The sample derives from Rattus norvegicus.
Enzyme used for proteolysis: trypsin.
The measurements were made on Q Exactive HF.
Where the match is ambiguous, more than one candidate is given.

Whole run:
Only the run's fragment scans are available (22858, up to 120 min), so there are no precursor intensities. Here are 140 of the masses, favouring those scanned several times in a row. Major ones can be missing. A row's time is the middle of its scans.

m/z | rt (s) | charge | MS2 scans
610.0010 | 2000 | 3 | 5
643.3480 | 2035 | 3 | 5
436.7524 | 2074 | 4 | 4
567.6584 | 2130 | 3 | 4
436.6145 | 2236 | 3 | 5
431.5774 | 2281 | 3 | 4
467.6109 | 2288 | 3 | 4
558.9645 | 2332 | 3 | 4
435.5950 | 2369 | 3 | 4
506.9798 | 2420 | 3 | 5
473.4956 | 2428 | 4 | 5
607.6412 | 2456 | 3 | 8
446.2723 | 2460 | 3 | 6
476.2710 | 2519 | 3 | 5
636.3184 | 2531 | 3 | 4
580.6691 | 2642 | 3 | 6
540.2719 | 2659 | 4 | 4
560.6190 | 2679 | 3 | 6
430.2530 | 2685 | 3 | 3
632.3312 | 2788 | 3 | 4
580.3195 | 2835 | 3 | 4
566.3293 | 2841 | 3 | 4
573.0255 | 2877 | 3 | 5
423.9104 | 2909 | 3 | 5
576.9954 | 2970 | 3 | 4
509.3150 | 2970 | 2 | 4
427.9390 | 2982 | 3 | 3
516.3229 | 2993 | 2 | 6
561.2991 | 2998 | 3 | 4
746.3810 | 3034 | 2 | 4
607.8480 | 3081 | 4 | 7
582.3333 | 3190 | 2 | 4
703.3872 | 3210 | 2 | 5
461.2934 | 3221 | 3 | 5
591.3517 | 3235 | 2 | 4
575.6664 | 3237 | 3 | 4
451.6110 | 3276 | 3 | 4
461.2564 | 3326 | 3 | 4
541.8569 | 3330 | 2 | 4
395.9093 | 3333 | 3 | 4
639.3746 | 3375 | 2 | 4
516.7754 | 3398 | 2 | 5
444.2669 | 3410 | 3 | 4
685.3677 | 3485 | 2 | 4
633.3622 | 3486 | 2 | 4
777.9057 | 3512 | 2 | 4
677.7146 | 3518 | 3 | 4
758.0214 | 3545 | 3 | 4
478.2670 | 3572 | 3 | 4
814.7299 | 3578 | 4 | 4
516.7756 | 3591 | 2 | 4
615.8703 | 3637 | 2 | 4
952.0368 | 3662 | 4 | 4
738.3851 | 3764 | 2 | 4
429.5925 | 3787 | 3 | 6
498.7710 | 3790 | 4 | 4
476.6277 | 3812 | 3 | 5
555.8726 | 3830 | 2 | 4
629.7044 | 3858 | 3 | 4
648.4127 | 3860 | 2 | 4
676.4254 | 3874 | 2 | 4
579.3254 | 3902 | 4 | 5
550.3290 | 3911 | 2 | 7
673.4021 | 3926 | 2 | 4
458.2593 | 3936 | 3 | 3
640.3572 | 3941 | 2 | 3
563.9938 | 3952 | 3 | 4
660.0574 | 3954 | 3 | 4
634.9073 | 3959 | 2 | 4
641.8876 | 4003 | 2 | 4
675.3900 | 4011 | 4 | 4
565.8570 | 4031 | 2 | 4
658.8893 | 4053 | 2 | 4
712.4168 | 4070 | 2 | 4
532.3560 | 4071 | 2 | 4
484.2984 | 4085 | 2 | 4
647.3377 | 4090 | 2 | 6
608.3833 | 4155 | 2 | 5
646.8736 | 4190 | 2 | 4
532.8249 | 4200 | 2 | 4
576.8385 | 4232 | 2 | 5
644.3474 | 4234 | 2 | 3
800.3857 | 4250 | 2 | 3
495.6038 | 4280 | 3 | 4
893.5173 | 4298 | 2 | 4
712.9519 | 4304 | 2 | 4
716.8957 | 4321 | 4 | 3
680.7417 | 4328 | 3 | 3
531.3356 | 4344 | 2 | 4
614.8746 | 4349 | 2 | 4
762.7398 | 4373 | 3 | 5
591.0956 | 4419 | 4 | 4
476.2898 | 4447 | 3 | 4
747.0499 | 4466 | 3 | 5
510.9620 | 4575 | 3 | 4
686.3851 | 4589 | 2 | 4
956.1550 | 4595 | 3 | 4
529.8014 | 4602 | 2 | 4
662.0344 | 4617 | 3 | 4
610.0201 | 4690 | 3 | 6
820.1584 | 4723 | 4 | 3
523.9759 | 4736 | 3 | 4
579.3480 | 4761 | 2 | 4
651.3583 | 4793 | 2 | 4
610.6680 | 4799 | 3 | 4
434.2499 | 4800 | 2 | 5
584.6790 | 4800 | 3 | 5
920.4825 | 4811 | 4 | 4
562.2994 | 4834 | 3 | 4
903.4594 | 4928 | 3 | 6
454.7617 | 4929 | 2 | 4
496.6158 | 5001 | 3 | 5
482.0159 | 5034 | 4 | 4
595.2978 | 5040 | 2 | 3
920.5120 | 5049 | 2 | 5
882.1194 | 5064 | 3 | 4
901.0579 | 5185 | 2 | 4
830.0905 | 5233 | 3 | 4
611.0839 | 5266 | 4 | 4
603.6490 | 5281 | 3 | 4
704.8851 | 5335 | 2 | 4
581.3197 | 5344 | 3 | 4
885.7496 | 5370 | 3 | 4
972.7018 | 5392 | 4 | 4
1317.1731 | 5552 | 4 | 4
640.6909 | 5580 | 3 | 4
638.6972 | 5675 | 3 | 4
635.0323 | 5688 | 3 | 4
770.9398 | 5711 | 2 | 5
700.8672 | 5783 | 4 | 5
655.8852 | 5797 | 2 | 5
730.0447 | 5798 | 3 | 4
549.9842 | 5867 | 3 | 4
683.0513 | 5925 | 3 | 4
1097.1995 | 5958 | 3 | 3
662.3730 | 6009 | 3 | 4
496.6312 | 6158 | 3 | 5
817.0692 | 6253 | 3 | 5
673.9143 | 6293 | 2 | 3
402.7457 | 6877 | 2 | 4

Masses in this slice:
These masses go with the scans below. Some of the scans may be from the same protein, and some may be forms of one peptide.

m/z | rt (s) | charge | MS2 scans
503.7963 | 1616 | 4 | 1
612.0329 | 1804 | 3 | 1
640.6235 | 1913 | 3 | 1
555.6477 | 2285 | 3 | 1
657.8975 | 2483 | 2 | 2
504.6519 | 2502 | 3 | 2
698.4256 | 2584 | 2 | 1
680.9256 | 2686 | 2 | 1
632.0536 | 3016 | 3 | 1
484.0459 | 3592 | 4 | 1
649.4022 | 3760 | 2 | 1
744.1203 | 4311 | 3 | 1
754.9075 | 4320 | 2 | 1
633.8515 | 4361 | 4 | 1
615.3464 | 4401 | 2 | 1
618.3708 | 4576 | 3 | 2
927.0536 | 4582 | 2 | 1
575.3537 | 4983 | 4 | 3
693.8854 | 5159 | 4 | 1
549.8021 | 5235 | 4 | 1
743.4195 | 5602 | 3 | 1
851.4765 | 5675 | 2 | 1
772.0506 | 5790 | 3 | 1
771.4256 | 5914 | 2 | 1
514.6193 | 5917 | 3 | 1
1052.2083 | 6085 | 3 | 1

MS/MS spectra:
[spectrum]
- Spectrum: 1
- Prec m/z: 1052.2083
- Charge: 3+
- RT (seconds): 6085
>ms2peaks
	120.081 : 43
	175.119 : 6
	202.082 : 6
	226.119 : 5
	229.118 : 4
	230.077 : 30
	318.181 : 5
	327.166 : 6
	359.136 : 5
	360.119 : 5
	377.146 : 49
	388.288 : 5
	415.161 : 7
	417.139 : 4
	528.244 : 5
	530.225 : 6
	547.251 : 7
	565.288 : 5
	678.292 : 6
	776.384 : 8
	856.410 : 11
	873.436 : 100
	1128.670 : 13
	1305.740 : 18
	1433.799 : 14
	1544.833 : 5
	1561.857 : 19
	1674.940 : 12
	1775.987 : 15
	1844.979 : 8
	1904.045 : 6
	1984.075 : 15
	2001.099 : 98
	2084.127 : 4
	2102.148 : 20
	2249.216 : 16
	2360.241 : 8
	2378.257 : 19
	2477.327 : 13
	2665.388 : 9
Sequence: NDFLGMVEFTPQTLQQK[+304.2071]PPNGWFR
Match probability: 99%
From: RAS protein activator like 1 (Rasal1, D3ZHY9)
Fragment matches:
y7: 873.436
y14: 2001.099
b3: 377.146
Imm-F: 120.081
b2: 230.077
y15: 2102.148
y17: 2378.257
y10: 1561.857
y8: 1305.740
y16: 2249.216
y12: 1775.987
y14-17: 1984.075
y9: 1433.799
y18: 2477.327
y11: 1674.940
y7-17: 856.410
y20: 2665.388
y17-18: 2360.241
y6: 776.384
b5: 547.251
a2: 202.082
b5-17: 530.225
y1: 175.119
y13: 1904.045
TPQ internal: 327.166
b6: 678.292
PQ internal: 226.119
y10-17: 1544.833
b3-17: 360.119
y4: 565.288
FLG internal: 318.181
b3-18: 359.136
VE internal: 229.118
y15-18: 2084.127

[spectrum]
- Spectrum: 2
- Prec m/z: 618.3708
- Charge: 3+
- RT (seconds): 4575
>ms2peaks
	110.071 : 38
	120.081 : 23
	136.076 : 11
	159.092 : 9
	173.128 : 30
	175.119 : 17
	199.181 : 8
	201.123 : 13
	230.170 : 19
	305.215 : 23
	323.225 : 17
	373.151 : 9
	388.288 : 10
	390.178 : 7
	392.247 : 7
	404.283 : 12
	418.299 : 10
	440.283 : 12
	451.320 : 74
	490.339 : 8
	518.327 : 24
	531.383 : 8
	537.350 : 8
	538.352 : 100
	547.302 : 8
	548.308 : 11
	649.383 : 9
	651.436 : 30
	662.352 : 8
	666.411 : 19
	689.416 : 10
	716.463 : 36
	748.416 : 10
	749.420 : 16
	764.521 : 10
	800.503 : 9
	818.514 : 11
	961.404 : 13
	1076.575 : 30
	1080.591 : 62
Sequence: [+304.2071]-VNVVTEQLQSK[+304.2071]
Match probability: 99%
From: Dystonin (Dst, A0A8I5ZQD4)
Fragment matches:
y2: 538.352
y1: 451.320
b4: 716.463
b2: 518.327
intact tag: 305.215
y3: 666.411
b1: 404.283
y3-17: 649.383

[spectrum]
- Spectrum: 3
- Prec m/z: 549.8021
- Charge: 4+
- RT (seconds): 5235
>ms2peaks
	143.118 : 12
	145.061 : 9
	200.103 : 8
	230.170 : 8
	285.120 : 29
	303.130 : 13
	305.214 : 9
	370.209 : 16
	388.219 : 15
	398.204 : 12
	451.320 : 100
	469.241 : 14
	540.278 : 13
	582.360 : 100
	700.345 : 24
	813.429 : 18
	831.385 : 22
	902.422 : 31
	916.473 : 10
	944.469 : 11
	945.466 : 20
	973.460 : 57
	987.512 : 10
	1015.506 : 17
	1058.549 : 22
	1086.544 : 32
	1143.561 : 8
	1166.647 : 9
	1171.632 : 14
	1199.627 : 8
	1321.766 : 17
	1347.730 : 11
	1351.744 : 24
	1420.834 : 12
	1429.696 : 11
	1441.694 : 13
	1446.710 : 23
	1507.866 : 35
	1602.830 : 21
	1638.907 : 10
Sequence: SGTGIAAMSVMRPELIMK[+304.2071]
Match probability: 90%
From: V-type proton ATPase 16 kDa proteolipid subunit c (Atp6v0c, P63081)
Fragment matches:
y2: 582.360
y1: 451.320
y10: 1507.866
b4-18: 285.120
y8: 1321.766
b6-18: 469.241
b7-18: 540.278
b4: 303.130
y9: 1420.834
b5-18: 398.204
y11: 1638.907
intact tag: 305.214
b2: 145.061

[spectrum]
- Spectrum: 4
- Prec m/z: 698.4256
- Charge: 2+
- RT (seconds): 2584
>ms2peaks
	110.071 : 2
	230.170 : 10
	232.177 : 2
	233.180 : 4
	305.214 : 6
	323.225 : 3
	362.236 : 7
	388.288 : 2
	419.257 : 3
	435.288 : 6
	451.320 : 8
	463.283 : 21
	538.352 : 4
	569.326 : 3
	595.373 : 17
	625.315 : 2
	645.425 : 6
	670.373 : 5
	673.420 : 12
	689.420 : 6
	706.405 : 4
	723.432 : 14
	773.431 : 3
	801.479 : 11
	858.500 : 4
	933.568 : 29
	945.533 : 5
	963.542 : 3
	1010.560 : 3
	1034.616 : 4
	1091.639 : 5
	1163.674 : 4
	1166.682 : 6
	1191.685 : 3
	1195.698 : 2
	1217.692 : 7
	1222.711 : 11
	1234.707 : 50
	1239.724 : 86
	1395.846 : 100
Sequence: [+304.2071]-GTPIQGSK[+304.2071]
Match probability: 99%
From: Dystonin (Dst, A0A8I5ZQD4)
Fragment matches:
parent: 1395.846
y6: 933.568
b2: 463.283
y3: 595.373
y4: 723.432
b4: 673.420
b5: 801.479
y1: 451.320
b1: 362.236
intact tag: 305.214
a2: 435.288
parent-18^2: 689.420
a4: 645.425
b7: 945.533
y2: 538.352
y4-17: 706.405
b6: 858.500
y7: 1034.616

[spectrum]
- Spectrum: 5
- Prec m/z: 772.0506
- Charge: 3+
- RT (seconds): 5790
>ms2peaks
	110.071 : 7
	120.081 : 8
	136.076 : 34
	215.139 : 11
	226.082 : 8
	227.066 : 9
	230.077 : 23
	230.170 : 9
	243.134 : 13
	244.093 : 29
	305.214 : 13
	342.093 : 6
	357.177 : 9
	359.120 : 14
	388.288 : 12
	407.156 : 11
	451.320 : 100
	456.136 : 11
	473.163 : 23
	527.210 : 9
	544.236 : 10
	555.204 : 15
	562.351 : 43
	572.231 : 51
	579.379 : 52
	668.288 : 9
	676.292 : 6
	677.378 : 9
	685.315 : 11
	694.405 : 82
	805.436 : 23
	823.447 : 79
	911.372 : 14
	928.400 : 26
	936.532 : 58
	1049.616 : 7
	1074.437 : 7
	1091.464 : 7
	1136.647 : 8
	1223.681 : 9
Sequence: DNENVINEYSSILEDQK[+304.2071]
Match probability: 99%
From: Fibrinogen beta chain (Fgb, P14480)
Fragment matches:
y1: 451.320
y3: 694.405
y4: 823.447
y5: 936.532
y2: 579.379
b5: 572.231
y2-17: 562.351
Imm-Y: 136.076
NE internal: 244.093
b8: 928.400
b4: 473.163
y4-18: 805.436
b2: 230.077
b5-17: 555.204
b3: 359.120
b8-17: 911.372
LE internal: 243.134
intact tag: 305.214
NEY internal: 407.156
b6: 685.315
b4-17: 456.136
LE-28 internal: 215.139
a5: 544.236
b6-17: 668.288
y8: 1223.681
INE internal: 357.177
y3-17: 677.378
y7: 1136.647
NE-18 internal: 226.082
y6: 1049.616
b9-17: 1074.437
b9: 1091.464
b3-17: 342.093

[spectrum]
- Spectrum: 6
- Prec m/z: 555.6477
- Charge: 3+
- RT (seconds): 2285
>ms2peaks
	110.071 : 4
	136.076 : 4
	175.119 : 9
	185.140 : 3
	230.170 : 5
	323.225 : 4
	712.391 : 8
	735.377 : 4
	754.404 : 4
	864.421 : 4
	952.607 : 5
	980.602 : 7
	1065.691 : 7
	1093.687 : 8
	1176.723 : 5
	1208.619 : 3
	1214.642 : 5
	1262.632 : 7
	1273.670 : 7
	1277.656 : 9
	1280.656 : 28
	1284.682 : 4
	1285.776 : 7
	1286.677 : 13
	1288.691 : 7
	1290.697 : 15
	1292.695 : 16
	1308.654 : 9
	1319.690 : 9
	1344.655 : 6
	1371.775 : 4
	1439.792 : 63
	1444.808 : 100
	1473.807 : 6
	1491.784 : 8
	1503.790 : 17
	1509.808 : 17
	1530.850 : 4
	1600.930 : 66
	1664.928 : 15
Sequence: [+304.2071]-K[+304.2071]ENLM[+15.9949]YSR
Match probability: 90%
From: G protein-regulated inducer of neurite outgrowth 1 (Gprin1, A0A8I6AJM0)
Fragment matches:
parent: 1664.928
y1: 175.119
b4: 1093.687
a4: 1065.691
b3: 980.602
b7-17: 1473.807
b5-64: 1176.723
a3: 952.607
y6-64: 735.377
Imm-Y: 136.076
y7-64: 864.421

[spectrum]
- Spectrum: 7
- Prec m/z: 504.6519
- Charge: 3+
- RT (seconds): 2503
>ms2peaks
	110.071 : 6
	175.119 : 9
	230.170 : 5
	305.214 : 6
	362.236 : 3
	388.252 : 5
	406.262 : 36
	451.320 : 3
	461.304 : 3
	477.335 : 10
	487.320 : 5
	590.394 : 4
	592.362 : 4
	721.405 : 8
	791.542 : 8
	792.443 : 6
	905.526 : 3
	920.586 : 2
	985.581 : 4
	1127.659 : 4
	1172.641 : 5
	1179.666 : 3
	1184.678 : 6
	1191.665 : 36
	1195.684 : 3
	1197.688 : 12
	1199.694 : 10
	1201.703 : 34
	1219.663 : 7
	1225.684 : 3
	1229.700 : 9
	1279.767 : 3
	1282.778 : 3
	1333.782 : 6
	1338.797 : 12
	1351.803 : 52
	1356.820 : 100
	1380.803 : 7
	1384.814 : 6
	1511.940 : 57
Sequence: [+304.2071]-STVEAIK[+304.2071]R
Match probability: 80%
Also possible: [+304.2071]-TSVEAIK[+304.2071]R, probability 10%
Two adjacent residues could be the other way round.
From: Dystonin (Dst, A0A8I5ZQD4), if the peptide is right
Fragment matches, taking the likeliest candidate:
parent: 1511.940
y1: 175.119
b4: 721.405
y4: 791.542
b5: 792.443
intact tag: 305.214
y2-17: 590.394
b3: 592.362
b6: 905.526
y5: 920.586

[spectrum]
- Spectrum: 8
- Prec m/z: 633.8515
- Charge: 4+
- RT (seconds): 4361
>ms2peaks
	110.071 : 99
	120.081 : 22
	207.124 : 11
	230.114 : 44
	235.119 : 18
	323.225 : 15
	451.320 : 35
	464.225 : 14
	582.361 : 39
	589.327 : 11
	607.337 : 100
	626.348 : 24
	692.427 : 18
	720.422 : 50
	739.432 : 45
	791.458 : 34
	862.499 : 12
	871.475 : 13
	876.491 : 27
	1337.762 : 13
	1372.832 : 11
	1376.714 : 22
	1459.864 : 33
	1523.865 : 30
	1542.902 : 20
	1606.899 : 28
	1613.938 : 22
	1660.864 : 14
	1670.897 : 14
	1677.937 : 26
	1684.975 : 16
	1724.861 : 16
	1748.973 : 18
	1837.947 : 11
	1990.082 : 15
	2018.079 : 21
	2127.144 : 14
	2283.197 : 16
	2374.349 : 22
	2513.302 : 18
Sequence: [+304.2071]-SGTGIAAM[+15.9949]SVM[+15.9949]RPELIMK[+304.2071]
Match probability: 99%
From: V-type proton ATPase 16 kDa proteolipid subunit c (Atp6v0c, P63081)
Fragment matches:
b4: 607.337
b5: 720.422
y2: 582.361
y1: 451.320
b6: 791.458
y10-64: 1459.864
y10: 1523.865
y11-64: 1606.899
y12-64: 1677.937
b17-64: 2018.079
y13-64: 1748.973
a5: 692.427
b14: 1724.861
y11: 1670.897
b14-64: 1660.864
y12^2: 871.475
y8: 1337.762
b7: 862.499
b4-18: 589.327
b15: 1837.947
y9-64: 1372.832

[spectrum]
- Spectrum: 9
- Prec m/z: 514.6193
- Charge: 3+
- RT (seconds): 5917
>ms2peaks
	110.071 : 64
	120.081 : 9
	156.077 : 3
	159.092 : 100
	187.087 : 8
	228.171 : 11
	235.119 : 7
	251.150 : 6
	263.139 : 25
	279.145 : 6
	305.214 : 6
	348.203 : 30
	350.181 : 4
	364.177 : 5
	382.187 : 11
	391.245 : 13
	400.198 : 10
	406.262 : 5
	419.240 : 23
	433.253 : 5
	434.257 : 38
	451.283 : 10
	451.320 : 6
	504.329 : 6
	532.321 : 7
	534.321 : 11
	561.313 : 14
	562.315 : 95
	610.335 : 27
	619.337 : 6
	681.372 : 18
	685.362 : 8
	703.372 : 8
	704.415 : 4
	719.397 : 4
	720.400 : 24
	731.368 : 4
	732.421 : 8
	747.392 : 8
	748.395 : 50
Sequence: [+304.2071]-EQWLAPLHPF
Match probability: 99%
From: RAS protein activator like 1 (Rasal1, D3ZHY9)
Fragment matches:
Imm-W: 159.092
b2: 562.315
Imm-H: 110.071
b3: 748.395
b1: 434.257
PLH internal: 348.203
y5: 610.335
y2: 263.139
a3: 720.400
APLH internal: 419.240
y6: 681.372
a2: 534.321
y3-18: 382.187
y3: 400.198
Imm-F: 120.081
HP internal: 235.119
LH internal: 251.150
intact tag: 305.214
a1: 406.262
b3-17: 731.368

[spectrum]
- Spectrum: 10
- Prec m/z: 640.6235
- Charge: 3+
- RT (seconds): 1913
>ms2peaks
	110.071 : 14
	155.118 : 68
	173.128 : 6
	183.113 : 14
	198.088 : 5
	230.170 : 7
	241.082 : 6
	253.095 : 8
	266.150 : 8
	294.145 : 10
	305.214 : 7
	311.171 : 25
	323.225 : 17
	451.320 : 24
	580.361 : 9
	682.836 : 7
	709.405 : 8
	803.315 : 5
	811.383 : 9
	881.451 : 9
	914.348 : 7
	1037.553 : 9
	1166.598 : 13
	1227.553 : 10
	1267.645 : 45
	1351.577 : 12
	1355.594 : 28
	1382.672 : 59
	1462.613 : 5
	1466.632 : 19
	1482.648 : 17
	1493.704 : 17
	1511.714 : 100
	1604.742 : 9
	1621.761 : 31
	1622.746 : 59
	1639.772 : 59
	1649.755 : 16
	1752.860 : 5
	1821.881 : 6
Sequence: no reliable match

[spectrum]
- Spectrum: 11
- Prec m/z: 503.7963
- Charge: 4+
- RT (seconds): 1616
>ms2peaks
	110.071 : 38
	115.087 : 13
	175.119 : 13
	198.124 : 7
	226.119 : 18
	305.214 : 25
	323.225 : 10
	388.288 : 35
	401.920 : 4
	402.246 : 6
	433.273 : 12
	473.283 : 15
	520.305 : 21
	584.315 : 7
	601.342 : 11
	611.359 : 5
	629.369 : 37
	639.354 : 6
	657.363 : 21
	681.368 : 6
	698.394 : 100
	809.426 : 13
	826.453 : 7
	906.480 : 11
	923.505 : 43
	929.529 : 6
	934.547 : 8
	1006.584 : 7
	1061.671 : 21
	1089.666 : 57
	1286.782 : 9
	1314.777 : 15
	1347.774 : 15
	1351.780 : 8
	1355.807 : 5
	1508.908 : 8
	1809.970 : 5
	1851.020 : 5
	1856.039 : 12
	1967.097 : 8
Sequence: [+304.2071]-QSHK[+304.2071]PQPQAGAVR
Match probability: 99%
From: PHD finger protein 3 (Phf3, D3ZKI5)
Fragment matches:
y7: 698.394
b4: 1089.666
y9: 923.505
Imm-H: 110.071
a3: 629.369
intact tag: 305.214
b3: 657.363
a4: 1061.671
b2: 520.305
PQ internal: 226.119
b6: 1314.777
y5: 473.283
y8-17: 809.426
y1: 175.119
b1: 433.273
y9-17: 906.480
y6: 601.342
a6: 1286.782
y8: 826.453
parent^2: 1006.584
PQ-28 internal: 198.124
y6-17: 584.315
y7-17: 681.368
y4: 402.246
b3-18: 639.354
y10: 1355.807

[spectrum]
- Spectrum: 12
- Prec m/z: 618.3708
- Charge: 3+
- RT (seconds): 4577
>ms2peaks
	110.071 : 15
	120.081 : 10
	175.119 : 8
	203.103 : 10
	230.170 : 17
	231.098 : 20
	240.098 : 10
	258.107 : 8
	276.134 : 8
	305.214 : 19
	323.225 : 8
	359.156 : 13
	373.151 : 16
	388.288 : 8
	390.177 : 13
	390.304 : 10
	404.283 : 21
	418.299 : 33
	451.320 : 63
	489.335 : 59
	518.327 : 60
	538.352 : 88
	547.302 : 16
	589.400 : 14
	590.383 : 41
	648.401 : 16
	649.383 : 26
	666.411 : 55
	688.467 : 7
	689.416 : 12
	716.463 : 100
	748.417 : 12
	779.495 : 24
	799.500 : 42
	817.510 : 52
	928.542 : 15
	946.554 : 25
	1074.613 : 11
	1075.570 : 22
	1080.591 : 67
The same precursor as scan 2 and at about the same time. The peaks in common include scan 2's b1, b2, b4, y1, y2 and y3.
Sequence: [+304.2071]-VNVVTEQLQSK[+304.2071]
Match probability: 99%
From: Dystonin (Dst, A0A8I5ZQD4)
Fragment matches:
b4: 716.463
y2: 538.352
y1: 451.320
b2: 518.327
y3: 666.411
b5: 817.510
b5-18: 799.500
y3-17: 649.383
b6: 946.554
y4: 779.495
b1: 404.283
TE internal: 231.098
intact tag: 305.214
y3-18: 648.401
b6-18: 928.542
a3: 589.400
TEQ internal: 359.156
b7: 1074.613
EQ-18 internal: 240.098
TE-28 internal: 203.103
EQ internal: 258.107
a4: 688.467

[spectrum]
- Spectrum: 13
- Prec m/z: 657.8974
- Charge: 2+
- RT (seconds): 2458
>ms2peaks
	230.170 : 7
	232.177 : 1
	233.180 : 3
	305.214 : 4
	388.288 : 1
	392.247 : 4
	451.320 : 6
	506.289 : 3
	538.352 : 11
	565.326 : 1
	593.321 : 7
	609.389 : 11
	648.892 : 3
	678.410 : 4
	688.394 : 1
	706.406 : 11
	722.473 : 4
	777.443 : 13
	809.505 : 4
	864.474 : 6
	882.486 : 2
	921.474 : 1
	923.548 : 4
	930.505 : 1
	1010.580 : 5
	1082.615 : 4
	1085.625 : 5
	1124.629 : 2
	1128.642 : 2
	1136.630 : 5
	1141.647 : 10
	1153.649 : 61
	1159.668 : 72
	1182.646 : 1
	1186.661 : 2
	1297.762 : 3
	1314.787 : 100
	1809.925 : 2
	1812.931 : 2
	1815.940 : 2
Sequence: [+304.2071]-SNSLASK[+304.2071]
Match probability: 99%
From: RAS protein activator like 1 (Rasal1, D3ZHY9)
Fragment matches:
parent: 1314.787
b5: 777.443
b4: 706.406
y3: 609.389
y2: 538.352
b3: 593.321
b6: 864.474
y1: 451.320
b1: 392.247
y5: 809.505
intact tag: 305.214
y4: 722.473
y6: 923.548
a4: 678.410
b2: 506.289
parent-18^2: 648.892
b4-18: 688.394
a3: 565.326

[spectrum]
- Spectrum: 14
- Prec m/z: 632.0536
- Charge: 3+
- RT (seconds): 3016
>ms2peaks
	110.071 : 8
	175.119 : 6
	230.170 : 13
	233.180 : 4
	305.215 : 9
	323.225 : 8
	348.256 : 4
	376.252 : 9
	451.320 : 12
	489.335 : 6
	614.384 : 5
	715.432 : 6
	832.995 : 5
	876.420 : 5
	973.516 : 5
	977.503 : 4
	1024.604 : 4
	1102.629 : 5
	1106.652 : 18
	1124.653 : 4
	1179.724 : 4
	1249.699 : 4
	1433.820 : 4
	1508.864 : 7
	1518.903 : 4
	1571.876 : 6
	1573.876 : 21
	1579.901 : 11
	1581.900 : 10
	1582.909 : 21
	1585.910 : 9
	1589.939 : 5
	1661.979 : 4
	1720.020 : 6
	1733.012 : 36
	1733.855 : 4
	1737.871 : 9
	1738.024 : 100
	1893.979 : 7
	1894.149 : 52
Sequence: [+304.2071]-AIK[+304.2071]EETYK[+304.2071]
Match probability: 90%
From: Dystonin (Dst, A0A8I5ZQD4)
Fragment matches:
parent: 1894.149
y1: 451.320
intact tag: 305.215
b1: 376.252
b2: 489.335
y3: 715.432
y5: 973.516
y2: 614.384
b5: 1179.724
y7: 1518.903
a1: 348.256

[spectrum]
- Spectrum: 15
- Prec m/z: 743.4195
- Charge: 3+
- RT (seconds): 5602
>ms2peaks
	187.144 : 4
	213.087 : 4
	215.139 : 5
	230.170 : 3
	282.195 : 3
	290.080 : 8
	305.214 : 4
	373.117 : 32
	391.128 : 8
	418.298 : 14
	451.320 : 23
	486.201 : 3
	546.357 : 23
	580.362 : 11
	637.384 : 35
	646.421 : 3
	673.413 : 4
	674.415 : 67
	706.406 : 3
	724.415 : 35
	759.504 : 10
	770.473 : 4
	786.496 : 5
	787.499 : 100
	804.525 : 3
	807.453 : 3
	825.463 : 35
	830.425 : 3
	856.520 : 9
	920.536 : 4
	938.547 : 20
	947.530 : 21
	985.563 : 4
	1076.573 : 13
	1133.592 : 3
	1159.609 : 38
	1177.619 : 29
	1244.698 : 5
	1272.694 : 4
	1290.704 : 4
Sequence: [+304.2071]-IQQIC[+57.0215]ETILTSGEK[+304.2071]
Match probability: 99%
From: Glutathione S-transferase LANCL1 (Lancl1, Q9QX69)
Fragment matches:
b4: 787.499
b3: 674.415
b7-18: 1159.609
y3: 637.384
y4: 724.415
y5: 825.463
C[+57.0215]ET-18 internal: 373.117
b7: 1177.619
y1: 451.320
b2: 546.357
b5: 947.530
y6: 938.547
b1: 418.298
b6: 1076.573
y2: 580.362
a4: 759.504
C[+57.0215]E internal: 290.080
C[+57.0215]ET internal: 391.128
TI internal: 215.139
TI-28 internal: 187.144
y6-18: 920.536
b8-18: 1272.694
b8: 1290.704
intact tag: 305.214
b4-17: 770.473
y5-18: 807.453
a3: 646.421
y4-18: 706.406

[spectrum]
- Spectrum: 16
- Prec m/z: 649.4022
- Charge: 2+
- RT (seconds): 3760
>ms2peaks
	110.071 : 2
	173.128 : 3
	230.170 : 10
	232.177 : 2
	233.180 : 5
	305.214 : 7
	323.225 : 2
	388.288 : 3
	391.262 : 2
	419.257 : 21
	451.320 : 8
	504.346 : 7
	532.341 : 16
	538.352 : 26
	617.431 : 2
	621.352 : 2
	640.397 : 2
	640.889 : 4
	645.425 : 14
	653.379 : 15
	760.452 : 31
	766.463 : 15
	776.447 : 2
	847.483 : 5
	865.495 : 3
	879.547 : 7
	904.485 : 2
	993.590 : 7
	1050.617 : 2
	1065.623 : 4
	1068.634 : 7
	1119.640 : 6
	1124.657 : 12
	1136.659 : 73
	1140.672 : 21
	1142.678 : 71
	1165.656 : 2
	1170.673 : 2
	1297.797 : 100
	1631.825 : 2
Sequence: [+304.2071]-GGLIDSK[+304.2071]
Match probability: 99%
From: Glutamate receptor ionotropic, kainate 2 (Grik2, P42260) (or a close relative)
Fragment matches:
parent: 1297.797
b5: 760.452
y2: 538.352
b2: 419.257
b3: 532.341
y4: 766.463
y3: 653.379
b4: 645.425
y1: 451.320
y5: 879.547
intact tag: 305.214
a3: 504.346
b6: 847.483
parent-17^2: 640.889
parent-18^2: 640.397
a4: 617.431
a2: 391.262

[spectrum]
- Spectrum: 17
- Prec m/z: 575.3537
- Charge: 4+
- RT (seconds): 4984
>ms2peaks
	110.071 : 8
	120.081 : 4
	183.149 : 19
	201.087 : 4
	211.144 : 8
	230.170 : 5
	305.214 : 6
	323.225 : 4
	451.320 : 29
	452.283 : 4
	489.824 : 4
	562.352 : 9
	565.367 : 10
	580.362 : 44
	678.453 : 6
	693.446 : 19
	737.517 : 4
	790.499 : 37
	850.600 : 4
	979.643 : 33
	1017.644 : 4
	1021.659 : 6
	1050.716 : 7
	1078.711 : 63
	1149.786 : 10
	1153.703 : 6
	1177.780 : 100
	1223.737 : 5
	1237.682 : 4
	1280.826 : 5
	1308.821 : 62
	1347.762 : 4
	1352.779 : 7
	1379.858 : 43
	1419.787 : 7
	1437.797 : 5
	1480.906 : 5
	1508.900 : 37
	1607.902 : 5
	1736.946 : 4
Sequence: [+304.2071]-K[+304.2071]IEVVMAEPLEK[+304.2071]
Match probability: 99%
From: FRY like transcription coactivator (Fryl, D3ZQY4)
Fragment matches:
b5: 1177.780
b4: 1078.711
b6: 1308.821
y2: 580.362
b7: 1379.858
y4: 790.499
b8: 1508.900
b3: 979.643
y1: 451.320
y3: 693.446
PL-28 internal: 183.149
a5: 1149.786
y2-18: 562.352
PL internal: 211.144
a4: 1050.716
intact tag: 305.214
a8: 1480.906
a6: 1280.826
b2: 850.600
b1: 737.517
AE internal: 201.087

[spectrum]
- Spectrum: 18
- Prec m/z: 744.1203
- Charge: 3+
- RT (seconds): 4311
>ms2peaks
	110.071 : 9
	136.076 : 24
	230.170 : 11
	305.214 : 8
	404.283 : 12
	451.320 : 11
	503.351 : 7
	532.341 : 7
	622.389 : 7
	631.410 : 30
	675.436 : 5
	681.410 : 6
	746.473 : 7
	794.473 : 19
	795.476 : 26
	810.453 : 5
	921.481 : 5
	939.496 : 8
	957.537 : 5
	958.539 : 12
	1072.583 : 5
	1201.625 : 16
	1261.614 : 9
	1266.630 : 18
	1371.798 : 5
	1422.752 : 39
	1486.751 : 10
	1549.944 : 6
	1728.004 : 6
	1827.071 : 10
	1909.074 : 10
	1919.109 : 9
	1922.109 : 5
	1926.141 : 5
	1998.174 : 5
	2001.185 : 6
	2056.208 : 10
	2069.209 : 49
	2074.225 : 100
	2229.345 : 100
Sequence: [+304.2071]-VVTAALK[+304.2071]EETEK[+304.2071]
Match probability: 90%
From: Dystonin (Dst, A0A8I5ZQD4)
Fragment matches:
b1: 404.283
y1: 451.320
y11: 1827.071
intact tag: 305.214
y5: 939.496
b5: 746.473
b2: 503.351
b9: 1549.944
y10: 1728.004
y3: 681.410
y6: 1371.798
y5-18: 921.481
b4: 675.436
y4: 810.453

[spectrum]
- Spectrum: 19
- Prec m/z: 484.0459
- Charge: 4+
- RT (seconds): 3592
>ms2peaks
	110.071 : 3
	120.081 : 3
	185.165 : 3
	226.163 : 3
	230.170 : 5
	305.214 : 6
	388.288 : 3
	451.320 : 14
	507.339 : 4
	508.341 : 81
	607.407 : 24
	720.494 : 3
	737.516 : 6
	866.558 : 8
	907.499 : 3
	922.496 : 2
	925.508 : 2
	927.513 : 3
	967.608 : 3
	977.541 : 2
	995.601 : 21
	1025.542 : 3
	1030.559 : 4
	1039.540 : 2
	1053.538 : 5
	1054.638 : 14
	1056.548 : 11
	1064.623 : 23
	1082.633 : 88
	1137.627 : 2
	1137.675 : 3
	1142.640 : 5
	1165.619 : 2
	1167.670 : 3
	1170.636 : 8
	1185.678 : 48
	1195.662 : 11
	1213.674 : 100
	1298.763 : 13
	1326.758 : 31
Sequence: [+304.2071]-K[+304.2071]EESMLVGK[+304.2071]
Match probability: 99%
From: G protein-regulated inducer of neurite outgrowth 1 (Gprin1, A0A8I6AJM0)
Fragment matches:
b5: 1213.674
b4: 1082.633
y2: 508.341
a5: 1185.678
b6: 1326.758
y3: 607.407
b4-18: 1064.623
b3: 995.601
y1: 451.320
a4: 1054.638
a6: 1298.763
b5-18: 1195.662
b2: 866.558
intact tag: 305.214
b1: 737.516
a3: 967.608
y1^2: 226.163
y4: 720.494

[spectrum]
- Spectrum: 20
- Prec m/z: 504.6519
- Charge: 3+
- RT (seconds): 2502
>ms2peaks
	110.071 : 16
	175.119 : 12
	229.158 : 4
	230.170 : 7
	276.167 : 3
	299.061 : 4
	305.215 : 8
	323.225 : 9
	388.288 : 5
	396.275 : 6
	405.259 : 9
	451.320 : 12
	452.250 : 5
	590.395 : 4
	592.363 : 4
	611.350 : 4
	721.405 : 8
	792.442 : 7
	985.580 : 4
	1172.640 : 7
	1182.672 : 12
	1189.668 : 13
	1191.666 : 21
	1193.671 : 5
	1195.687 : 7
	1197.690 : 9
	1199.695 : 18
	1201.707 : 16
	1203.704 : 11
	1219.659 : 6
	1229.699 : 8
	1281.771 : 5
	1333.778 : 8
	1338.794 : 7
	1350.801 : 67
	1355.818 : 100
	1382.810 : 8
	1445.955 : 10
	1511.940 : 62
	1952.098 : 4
Sequence: [+304.2071]-STVEAIK[+304.2071]R
Match probability: 90%
From: Dystonin (Dst, A0A8I5ZQD4)
Fragment matches:
parent: 1511.940
y1: 175.119
b4: 721.405
intact tag: 305.215
b5: 792.442
y4^2: 396.275
b3: 592.363
y2-17: 590.395

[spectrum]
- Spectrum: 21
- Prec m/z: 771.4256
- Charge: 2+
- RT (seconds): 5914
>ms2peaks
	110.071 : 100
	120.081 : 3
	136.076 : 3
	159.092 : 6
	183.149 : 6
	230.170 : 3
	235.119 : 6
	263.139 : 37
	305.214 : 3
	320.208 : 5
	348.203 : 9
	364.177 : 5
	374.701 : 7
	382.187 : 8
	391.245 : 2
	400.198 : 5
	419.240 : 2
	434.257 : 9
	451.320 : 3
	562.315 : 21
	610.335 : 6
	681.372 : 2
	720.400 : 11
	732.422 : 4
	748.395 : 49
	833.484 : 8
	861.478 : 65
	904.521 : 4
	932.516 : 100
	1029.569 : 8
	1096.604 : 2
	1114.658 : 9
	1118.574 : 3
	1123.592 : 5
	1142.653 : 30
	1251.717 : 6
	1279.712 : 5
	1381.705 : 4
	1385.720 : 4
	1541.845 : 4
Same neutral mass as scan 9, in a different charge state and at about the same time. The peaks in common include that scan's b1, b2, b3, y2, y3, y5 and y6.
Sequence: [+304.2071]-EQWLAPLHPF
Match probability: 99%
From: RAS protein activator like 1 (Rasal1, D3ZHY9)
Fragment matches:
b5: 932.516
Imm-H: 110.071
b4: 861.478
b3: 748.395
y2: 263.139
b7: 1142.653
b2: 562.315
a3: 720.400
PLH internal: 348.203
b1: 434.257
a7: 1114.658
y3-18: 382.187
b6: 1029.569
a4: 833.484
Imm-W: 159.092
HP internal: 235.119
y5: 610.335
a8: 1251.717
y3: 400.198
b8: 1279.712
parent: 1541.845
a5: 904.521
Imm-F: 120.081
intact tag: 305.214
APLH internal: 419.240
y6: 681.372

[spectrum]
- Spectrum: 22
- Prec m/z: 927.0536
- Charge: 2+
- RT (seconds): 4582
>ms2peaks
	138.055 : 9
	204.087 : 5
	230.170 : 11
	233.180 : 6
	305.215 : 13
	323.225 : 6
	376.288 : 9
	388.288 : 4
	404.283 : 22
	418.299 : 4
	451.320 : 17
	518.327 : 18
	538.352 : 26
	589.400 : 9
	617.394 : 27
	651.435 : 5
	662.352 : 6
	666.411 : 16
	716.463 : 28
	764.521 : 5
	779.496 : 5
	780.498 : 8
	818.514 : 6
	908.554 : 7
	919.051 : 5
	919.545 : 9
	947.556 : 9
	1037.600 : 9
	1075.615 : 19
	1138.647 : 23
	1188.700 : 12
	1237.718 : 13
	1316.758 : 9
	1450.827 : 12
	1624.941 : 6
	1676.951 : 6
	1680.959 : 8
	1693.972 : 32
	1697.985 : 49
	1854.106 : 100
Same neutral mass as scan 2, in a different charge state and at about the same time. Shared peaks include scan 2's b1, b2, b4, y1, y2 and y3.
Sequence: [+304.2071]-VNVVTEQLQSK[+304.2071]
Match probability: 99%
From: Dystonin (Dst, A0A8I5ZQD4)
Fragment matches:
b4: 716.463
b3: 617.394
y2: 538.352
b1: 404.283
b2: 518.327
y1: 451.320
y3: 666.411
intact tag: 305.215
a3: 589.400
a1: 376.288
y4: 779.496

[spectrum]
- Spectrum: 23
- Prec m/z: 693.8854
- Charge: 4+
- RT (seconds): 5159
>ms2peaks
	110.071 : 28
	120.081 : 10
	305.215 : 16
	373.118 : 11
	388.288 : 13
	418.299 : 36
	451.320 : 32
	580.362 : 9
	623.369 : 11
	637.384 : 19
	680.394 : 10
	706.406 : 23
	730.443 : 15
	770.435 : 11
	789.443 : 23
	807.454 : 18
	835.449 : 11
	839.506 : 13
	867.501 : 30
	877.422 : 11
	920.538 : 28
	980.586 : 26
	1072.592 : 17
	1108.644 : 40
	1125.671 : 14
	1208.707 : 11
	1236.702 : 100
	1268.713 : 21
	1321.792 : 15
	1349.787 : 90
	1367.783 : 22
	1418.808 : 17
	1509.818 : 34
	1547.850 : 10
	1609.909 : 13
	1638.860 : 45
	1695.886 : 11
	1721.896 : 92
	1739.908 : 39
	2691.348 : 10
Compared with scan 15, this peptide measures about 544.28 Da heavier. Recurring here: that scan's b1, y1, y2 and y3.
Sequence: [+304.2071]-IPQSHIQQIC[+57.0215]ETILTS[-18.0106]GEK[+304.2071]
Match probability: 85%
From: Glutathione S-transferase LANCL1 (Lancl1, Q9QX69)
Fragment matches:
b8: 1236.702
b12-18: 1721.896
b9: 1349.787
b11: 1638.860
b7: 1108.644
b12: 1739.908
b1: 418.299
b10: 1509.818
y1: 451.320
b5: 867.501
y6: 920.538
Imm-H: 110.071
b6: 980.586
y5-18: 789.443
y4: 706.406
y3: 637.384
y5: 807.454
intact tag: 305.215
b4: 730.443
a9: 1321.792
a5: 839.506
a8: 1208.707
y2: 580.362

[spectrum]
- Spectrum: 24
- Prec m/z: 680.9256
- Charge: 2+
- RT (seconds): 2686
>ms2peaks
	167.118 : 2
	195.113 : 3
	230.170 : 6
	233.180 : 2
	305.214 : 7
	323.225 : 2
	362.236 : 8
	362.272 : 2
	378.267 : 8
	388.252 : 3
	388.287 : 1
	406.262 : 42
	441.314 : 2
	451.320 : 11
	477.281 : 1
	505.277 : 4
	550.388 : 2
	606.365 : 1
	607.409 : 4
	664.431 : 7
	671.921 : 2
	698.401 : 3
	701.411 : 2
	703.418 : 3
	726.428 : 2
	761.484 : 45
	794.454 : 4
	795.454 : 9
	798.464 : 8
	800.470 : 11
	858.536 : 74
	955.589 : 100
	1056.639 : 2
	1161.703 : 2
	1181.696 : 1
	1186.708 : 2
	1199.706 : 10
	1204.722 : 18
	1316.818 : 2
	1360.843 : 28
Sequence: [+304.2071]-TPPPGGVK[+304.2071]
Match probability: 99%
From: Secretory carrier-associated membrane protein 1 (Scamp1, P56603)
Fragment matches:
y7: 955.589
y6: 858.536
y5: 761.484
b1: 406.262
parent: 1360.843
y1: 451.320
a1: 378.267
y4: 664.431
intact tag: 305.214
y3: 607.409
PPPGGV internal: 505.277
PP internal: 195.113
y2: 550.388
PP-28 internal: 167.118
parent-18^2: 671.921

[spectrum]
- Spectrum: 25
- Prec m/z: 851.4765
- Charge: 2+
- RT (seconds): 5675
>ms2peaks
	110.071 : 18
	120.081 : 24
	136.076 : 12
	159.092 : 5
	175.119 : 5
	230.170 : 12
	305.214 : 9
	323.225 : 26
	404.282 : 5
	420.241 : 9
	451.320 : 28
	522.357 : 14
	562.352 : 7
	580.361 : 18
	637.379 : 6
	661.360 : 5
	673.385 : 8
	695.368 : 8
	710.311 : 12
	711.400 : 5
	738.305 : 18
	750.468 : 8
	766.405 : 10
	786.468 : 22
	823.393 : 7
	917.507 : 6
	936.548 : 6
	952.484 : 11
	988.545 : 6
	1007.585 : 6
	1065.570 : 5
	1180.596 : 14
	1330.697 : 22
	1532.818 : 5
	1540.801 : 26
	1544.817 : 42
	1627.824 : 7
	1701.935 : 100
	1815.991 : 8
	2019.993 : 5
Sequence: [+304.2071]-DFQAWLDAK[+304.2071]
Match probability: 99%
From: Dystonin (Dst, A0A8I5ZQD4)
Fragment matches:
parent: 1701.935
y1: 451.320
Imm-F: 120.081
b7: 1180.596
y2: 522.357
b5: 952.484
b4: 766.405
intact tag: 305.214
b1: 420.241
b3: 695.368
y4: 750.468
y5: 936.548
y3: 637.379
y6: 1007.585
Imm-W: 159.092
b6: 1065.570

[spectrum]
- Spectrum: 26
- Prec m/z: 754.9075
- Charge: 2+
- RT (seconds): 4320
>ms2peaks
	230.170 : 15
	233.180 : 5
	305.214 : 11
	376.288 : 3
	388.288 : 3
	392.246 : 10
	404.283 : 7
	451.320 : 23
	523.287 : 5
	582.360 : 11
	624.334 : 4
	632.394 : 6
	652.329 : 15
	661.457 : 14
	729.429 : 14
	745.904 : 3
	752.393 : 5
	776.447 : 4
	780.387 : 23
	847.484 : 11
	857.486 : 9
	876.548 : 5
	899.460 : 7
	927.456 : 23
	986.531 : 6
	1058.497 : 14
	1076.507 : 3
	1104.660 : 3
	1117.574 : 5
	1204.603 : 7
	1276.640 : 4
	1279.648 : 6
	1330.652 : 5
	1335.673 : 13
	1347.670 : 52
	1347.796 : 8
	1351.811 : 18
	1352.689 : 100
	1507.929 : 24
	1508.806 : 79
Sequence: [+304.2071]-SMEQFMK[+304.2071]
Match probability: 99%
From: RAS protein activator like 1 (Rasal1, D3ZHY9)
Fragment matches:
parent: 1508.806
b4: 780.387
y1: 451.320
b5: 927.456
b3: 652.329
y3: 729.429
b6: 1058.497
y2: 582.360
intact tag: 305.214
b1: 392.246
y4: 857.486
a5: 899.460
y5: 986.531
b2: 523.287
y6: 1117.574
a4: 752.393
a3: 624.334
parent-18^2: 745.904
Looks chimeric with: [+304.2071]-VLDSGAPIK[+304.2071], charge 2, m/z 754.47; its peaks: b3 632.394, y3 661.457, b5 776.447, b6 847.484, y6 876.548, y8 1104.660

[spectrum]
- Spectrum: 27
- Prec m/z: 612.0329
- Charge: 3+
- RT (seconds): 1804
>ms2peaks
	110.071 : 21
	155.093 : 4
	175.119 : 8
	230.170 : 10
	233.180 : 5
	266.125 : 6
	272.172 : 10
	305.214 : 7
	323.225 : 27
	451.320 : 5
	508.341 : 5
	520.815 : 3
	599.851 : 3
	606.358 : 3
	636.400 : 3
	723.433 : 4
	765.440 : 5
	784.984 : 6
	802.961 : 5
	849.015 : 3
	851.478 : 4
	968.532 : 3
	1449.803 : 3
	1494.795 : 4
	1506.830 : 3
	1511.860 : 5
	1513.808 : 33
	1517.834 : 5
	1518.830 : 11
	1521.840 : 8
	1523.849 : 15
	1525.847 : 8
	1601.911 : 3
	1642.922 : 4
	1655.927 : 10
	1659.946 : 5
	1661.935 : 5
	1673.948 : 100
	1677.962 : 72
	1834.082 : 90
Sequence: [+304.2071]-K[+304.2071]ESSASQGK[+304.2071]
Match probability: 90%
From: G protein-regulated inducer of neurite outgrowth 1 (Gprin1, A0A8I6AJM0)
Fragment matches:
parent: 1834.082
intact tag: 305.214
y2: 508.341
y1: 451.320
y4: 723.433
b4^2: 520.815
parent-17^3: 606.358
y7: 968.532
y3: 636.400
b6^2: 599.851

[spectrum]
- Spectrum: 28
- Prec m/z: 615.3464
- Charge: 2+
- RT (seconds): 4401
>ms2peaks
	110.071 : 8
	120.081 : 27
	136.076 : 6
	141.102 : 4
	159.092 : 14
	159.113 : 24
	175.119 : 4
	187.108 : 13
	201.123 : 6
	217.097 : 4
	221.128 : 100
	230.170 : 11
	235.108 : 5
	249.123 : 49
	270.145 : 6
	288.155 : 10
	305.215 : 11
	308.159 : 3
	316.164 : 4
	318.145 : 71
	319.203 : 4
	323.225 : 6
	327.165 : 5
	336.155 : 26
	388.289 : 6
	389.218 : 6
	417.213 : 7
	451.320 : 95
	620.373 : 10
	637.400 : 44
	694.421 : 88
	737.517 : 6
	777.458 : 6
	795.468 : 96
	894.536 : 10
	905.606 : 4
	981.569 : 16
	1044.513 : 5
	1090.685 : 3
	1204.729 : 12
Sequence: TFSVTGWK[+304.2071]
Match probability: 99%
From: Kynurenine--oxoglutarate transaminase 3 (Kyat3, Q58FK9)
Fragment matches:
a2: 221.128
y4: 795.468
y1: 451.320
y3: 694.421
b3-18: 318.145
b2: 249.123
y2: 637.400
Imm-F: 120.081
b3: 336.155
SV-28 internal: 159.113
y6: 981.569
Imm-W: 159.092
SV internal: 187.108
intact tag: 305.215
y5: 894.536
SVT internal: 288.155
y2-17: 620.373
b4-18: 417.213
SVT-18 internal: 270.145
y4-18: 777.458
VT internal: 201.123
FS internal: 235.108
FS-18 internal: 217.097
a3: 308.159

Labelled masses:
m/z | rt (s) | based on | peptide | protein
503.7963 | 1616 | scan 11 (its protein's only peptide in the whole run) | [+304.2071]-QSHK[+304.2071]PQPQAGAVR | Phf3 (rests on one peptide)
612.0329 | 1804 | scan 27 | [+304.2071]-K[+304.2071]ESSASQGK[+304.2071] | Gprin1
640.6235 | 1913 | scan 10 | unassigned | -
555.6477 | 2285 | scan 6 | [+304.2071]-K[+304.2071]ENLM[+15.9949]YSR | Gprin1
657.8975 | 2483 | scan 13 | [+304.2071]-SNSLASK[+304.2071] | Rasal1
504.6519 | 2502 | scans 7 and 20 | [+304.2071]-STVEAIK[+304.2071]R | Dst
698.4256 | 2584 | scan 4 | [+304.2071]-GTPIQGSK[+304.2071] | Dst
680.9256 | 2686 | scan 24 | [+304.2071]-TPPPGGVK[+304.2071] | Scamp1
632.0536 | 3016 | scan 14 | [+304.2071]-AIK[+304.2071]EETYK[+304.2071] | Dst
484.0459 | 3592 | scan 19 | [+304.2071]-K[+304.2071]EESMLVGK[+304.2071] | Gprin1
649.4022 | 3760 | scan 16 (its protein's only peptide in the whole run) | [+304.2071]-GGLIDSK[+304.2071] | Grik2 (or a close relative) (rests on one peptide)
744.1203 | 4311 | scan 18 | [+304.2071]-VVTAALK[+304.2071]EETEK[+304.2071] | Dst
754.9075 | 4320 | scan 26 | [+304.2071]-SMEQFMK[+304.2071] | Rasal1
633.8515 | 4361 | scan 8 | [+304.2071]-SGTGIAAM[+15.9949]SVM[+15.9949]RPELIMK[+304.2071] | Atp6v0c
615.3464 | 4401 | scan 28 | TFSVTGWK[+304.2071] | Kyat3
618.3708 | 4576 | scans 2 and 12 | [+304.2071]-VNVVTEQLQSK[+304.2071] | Dst
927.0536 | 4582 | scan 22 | [+304.2071]-VNVVTEQLQSK[+304.2071] | Dst
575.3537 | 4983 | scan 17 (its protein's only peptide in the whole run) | [+304.2071]-K[+304.2071]IEVVMAEPLEK[+304.2071] | Fryl (rests on one peptide)
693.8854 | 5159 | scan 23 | [+304.2071]-IPQSHIQQIC[+57.0215]ETILTS[-18.0106]GEK[+304.2071] | Lancl1
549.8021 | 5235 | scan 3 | SGTGIAAMSVMRPELIMK[+304.2071] | Atp6v0c
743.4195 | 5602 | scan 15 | [+304.2071]-IQQIC[+57.0215]ETILTSGEK[+304.2071] | Lancl1
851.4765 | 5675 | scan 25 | [+304.2071]-DFQAWLDAK[+304.2071] | Dst
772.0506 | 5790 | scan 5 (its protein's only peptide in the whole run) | DNENVINEYSSILEDQK[+304.2071] | Fgb (rests on one peptide)
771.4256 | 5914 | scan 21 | [+304.2071]-EQWLAPLHPF | Rasal1
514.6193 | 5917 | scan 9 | [+304.2071]-EQWLAPLHPF | Rasal1
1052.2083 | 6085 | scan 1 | NDFLGMVEFTPQTLQQK[+304.2071]PPNGWFR | Rasal1

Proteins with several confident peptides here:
- Scans 1, 9, 13, 21 and 26: 4 peptides of RAS protein activator like 1 (Rasal1, D3ZHY9). These scans cover residues 209-232, 342-355 and 520-529 of its 801 residues.
- Scans 2, 4, 12, 14, 18, 20, 22 and 25: 6 peptides of Dystonin (Dst, A0A8I5ZQD4). These scans cover residues 3842-3853, 4950-4958, 5136-5146, 5540-5547, 6630-6637 and 7574-7581 of its 7701 residues. Scan 7 may belong here too.
- Scans 6, 19 and 27: 3 peptides of G protein-regulated inducer of neurite outgrowth 1 (Gprin1, A0A8I6AJM0). These scans cover residues 123-131, 200-207 and 469-477 of its 914 residues.
- Scans 15 and 23: 2 peptides of Glutathione S-transferase LANCL1 (Lancl1, Q9QX69). These scans cover residues 174-192 of its 399 residues.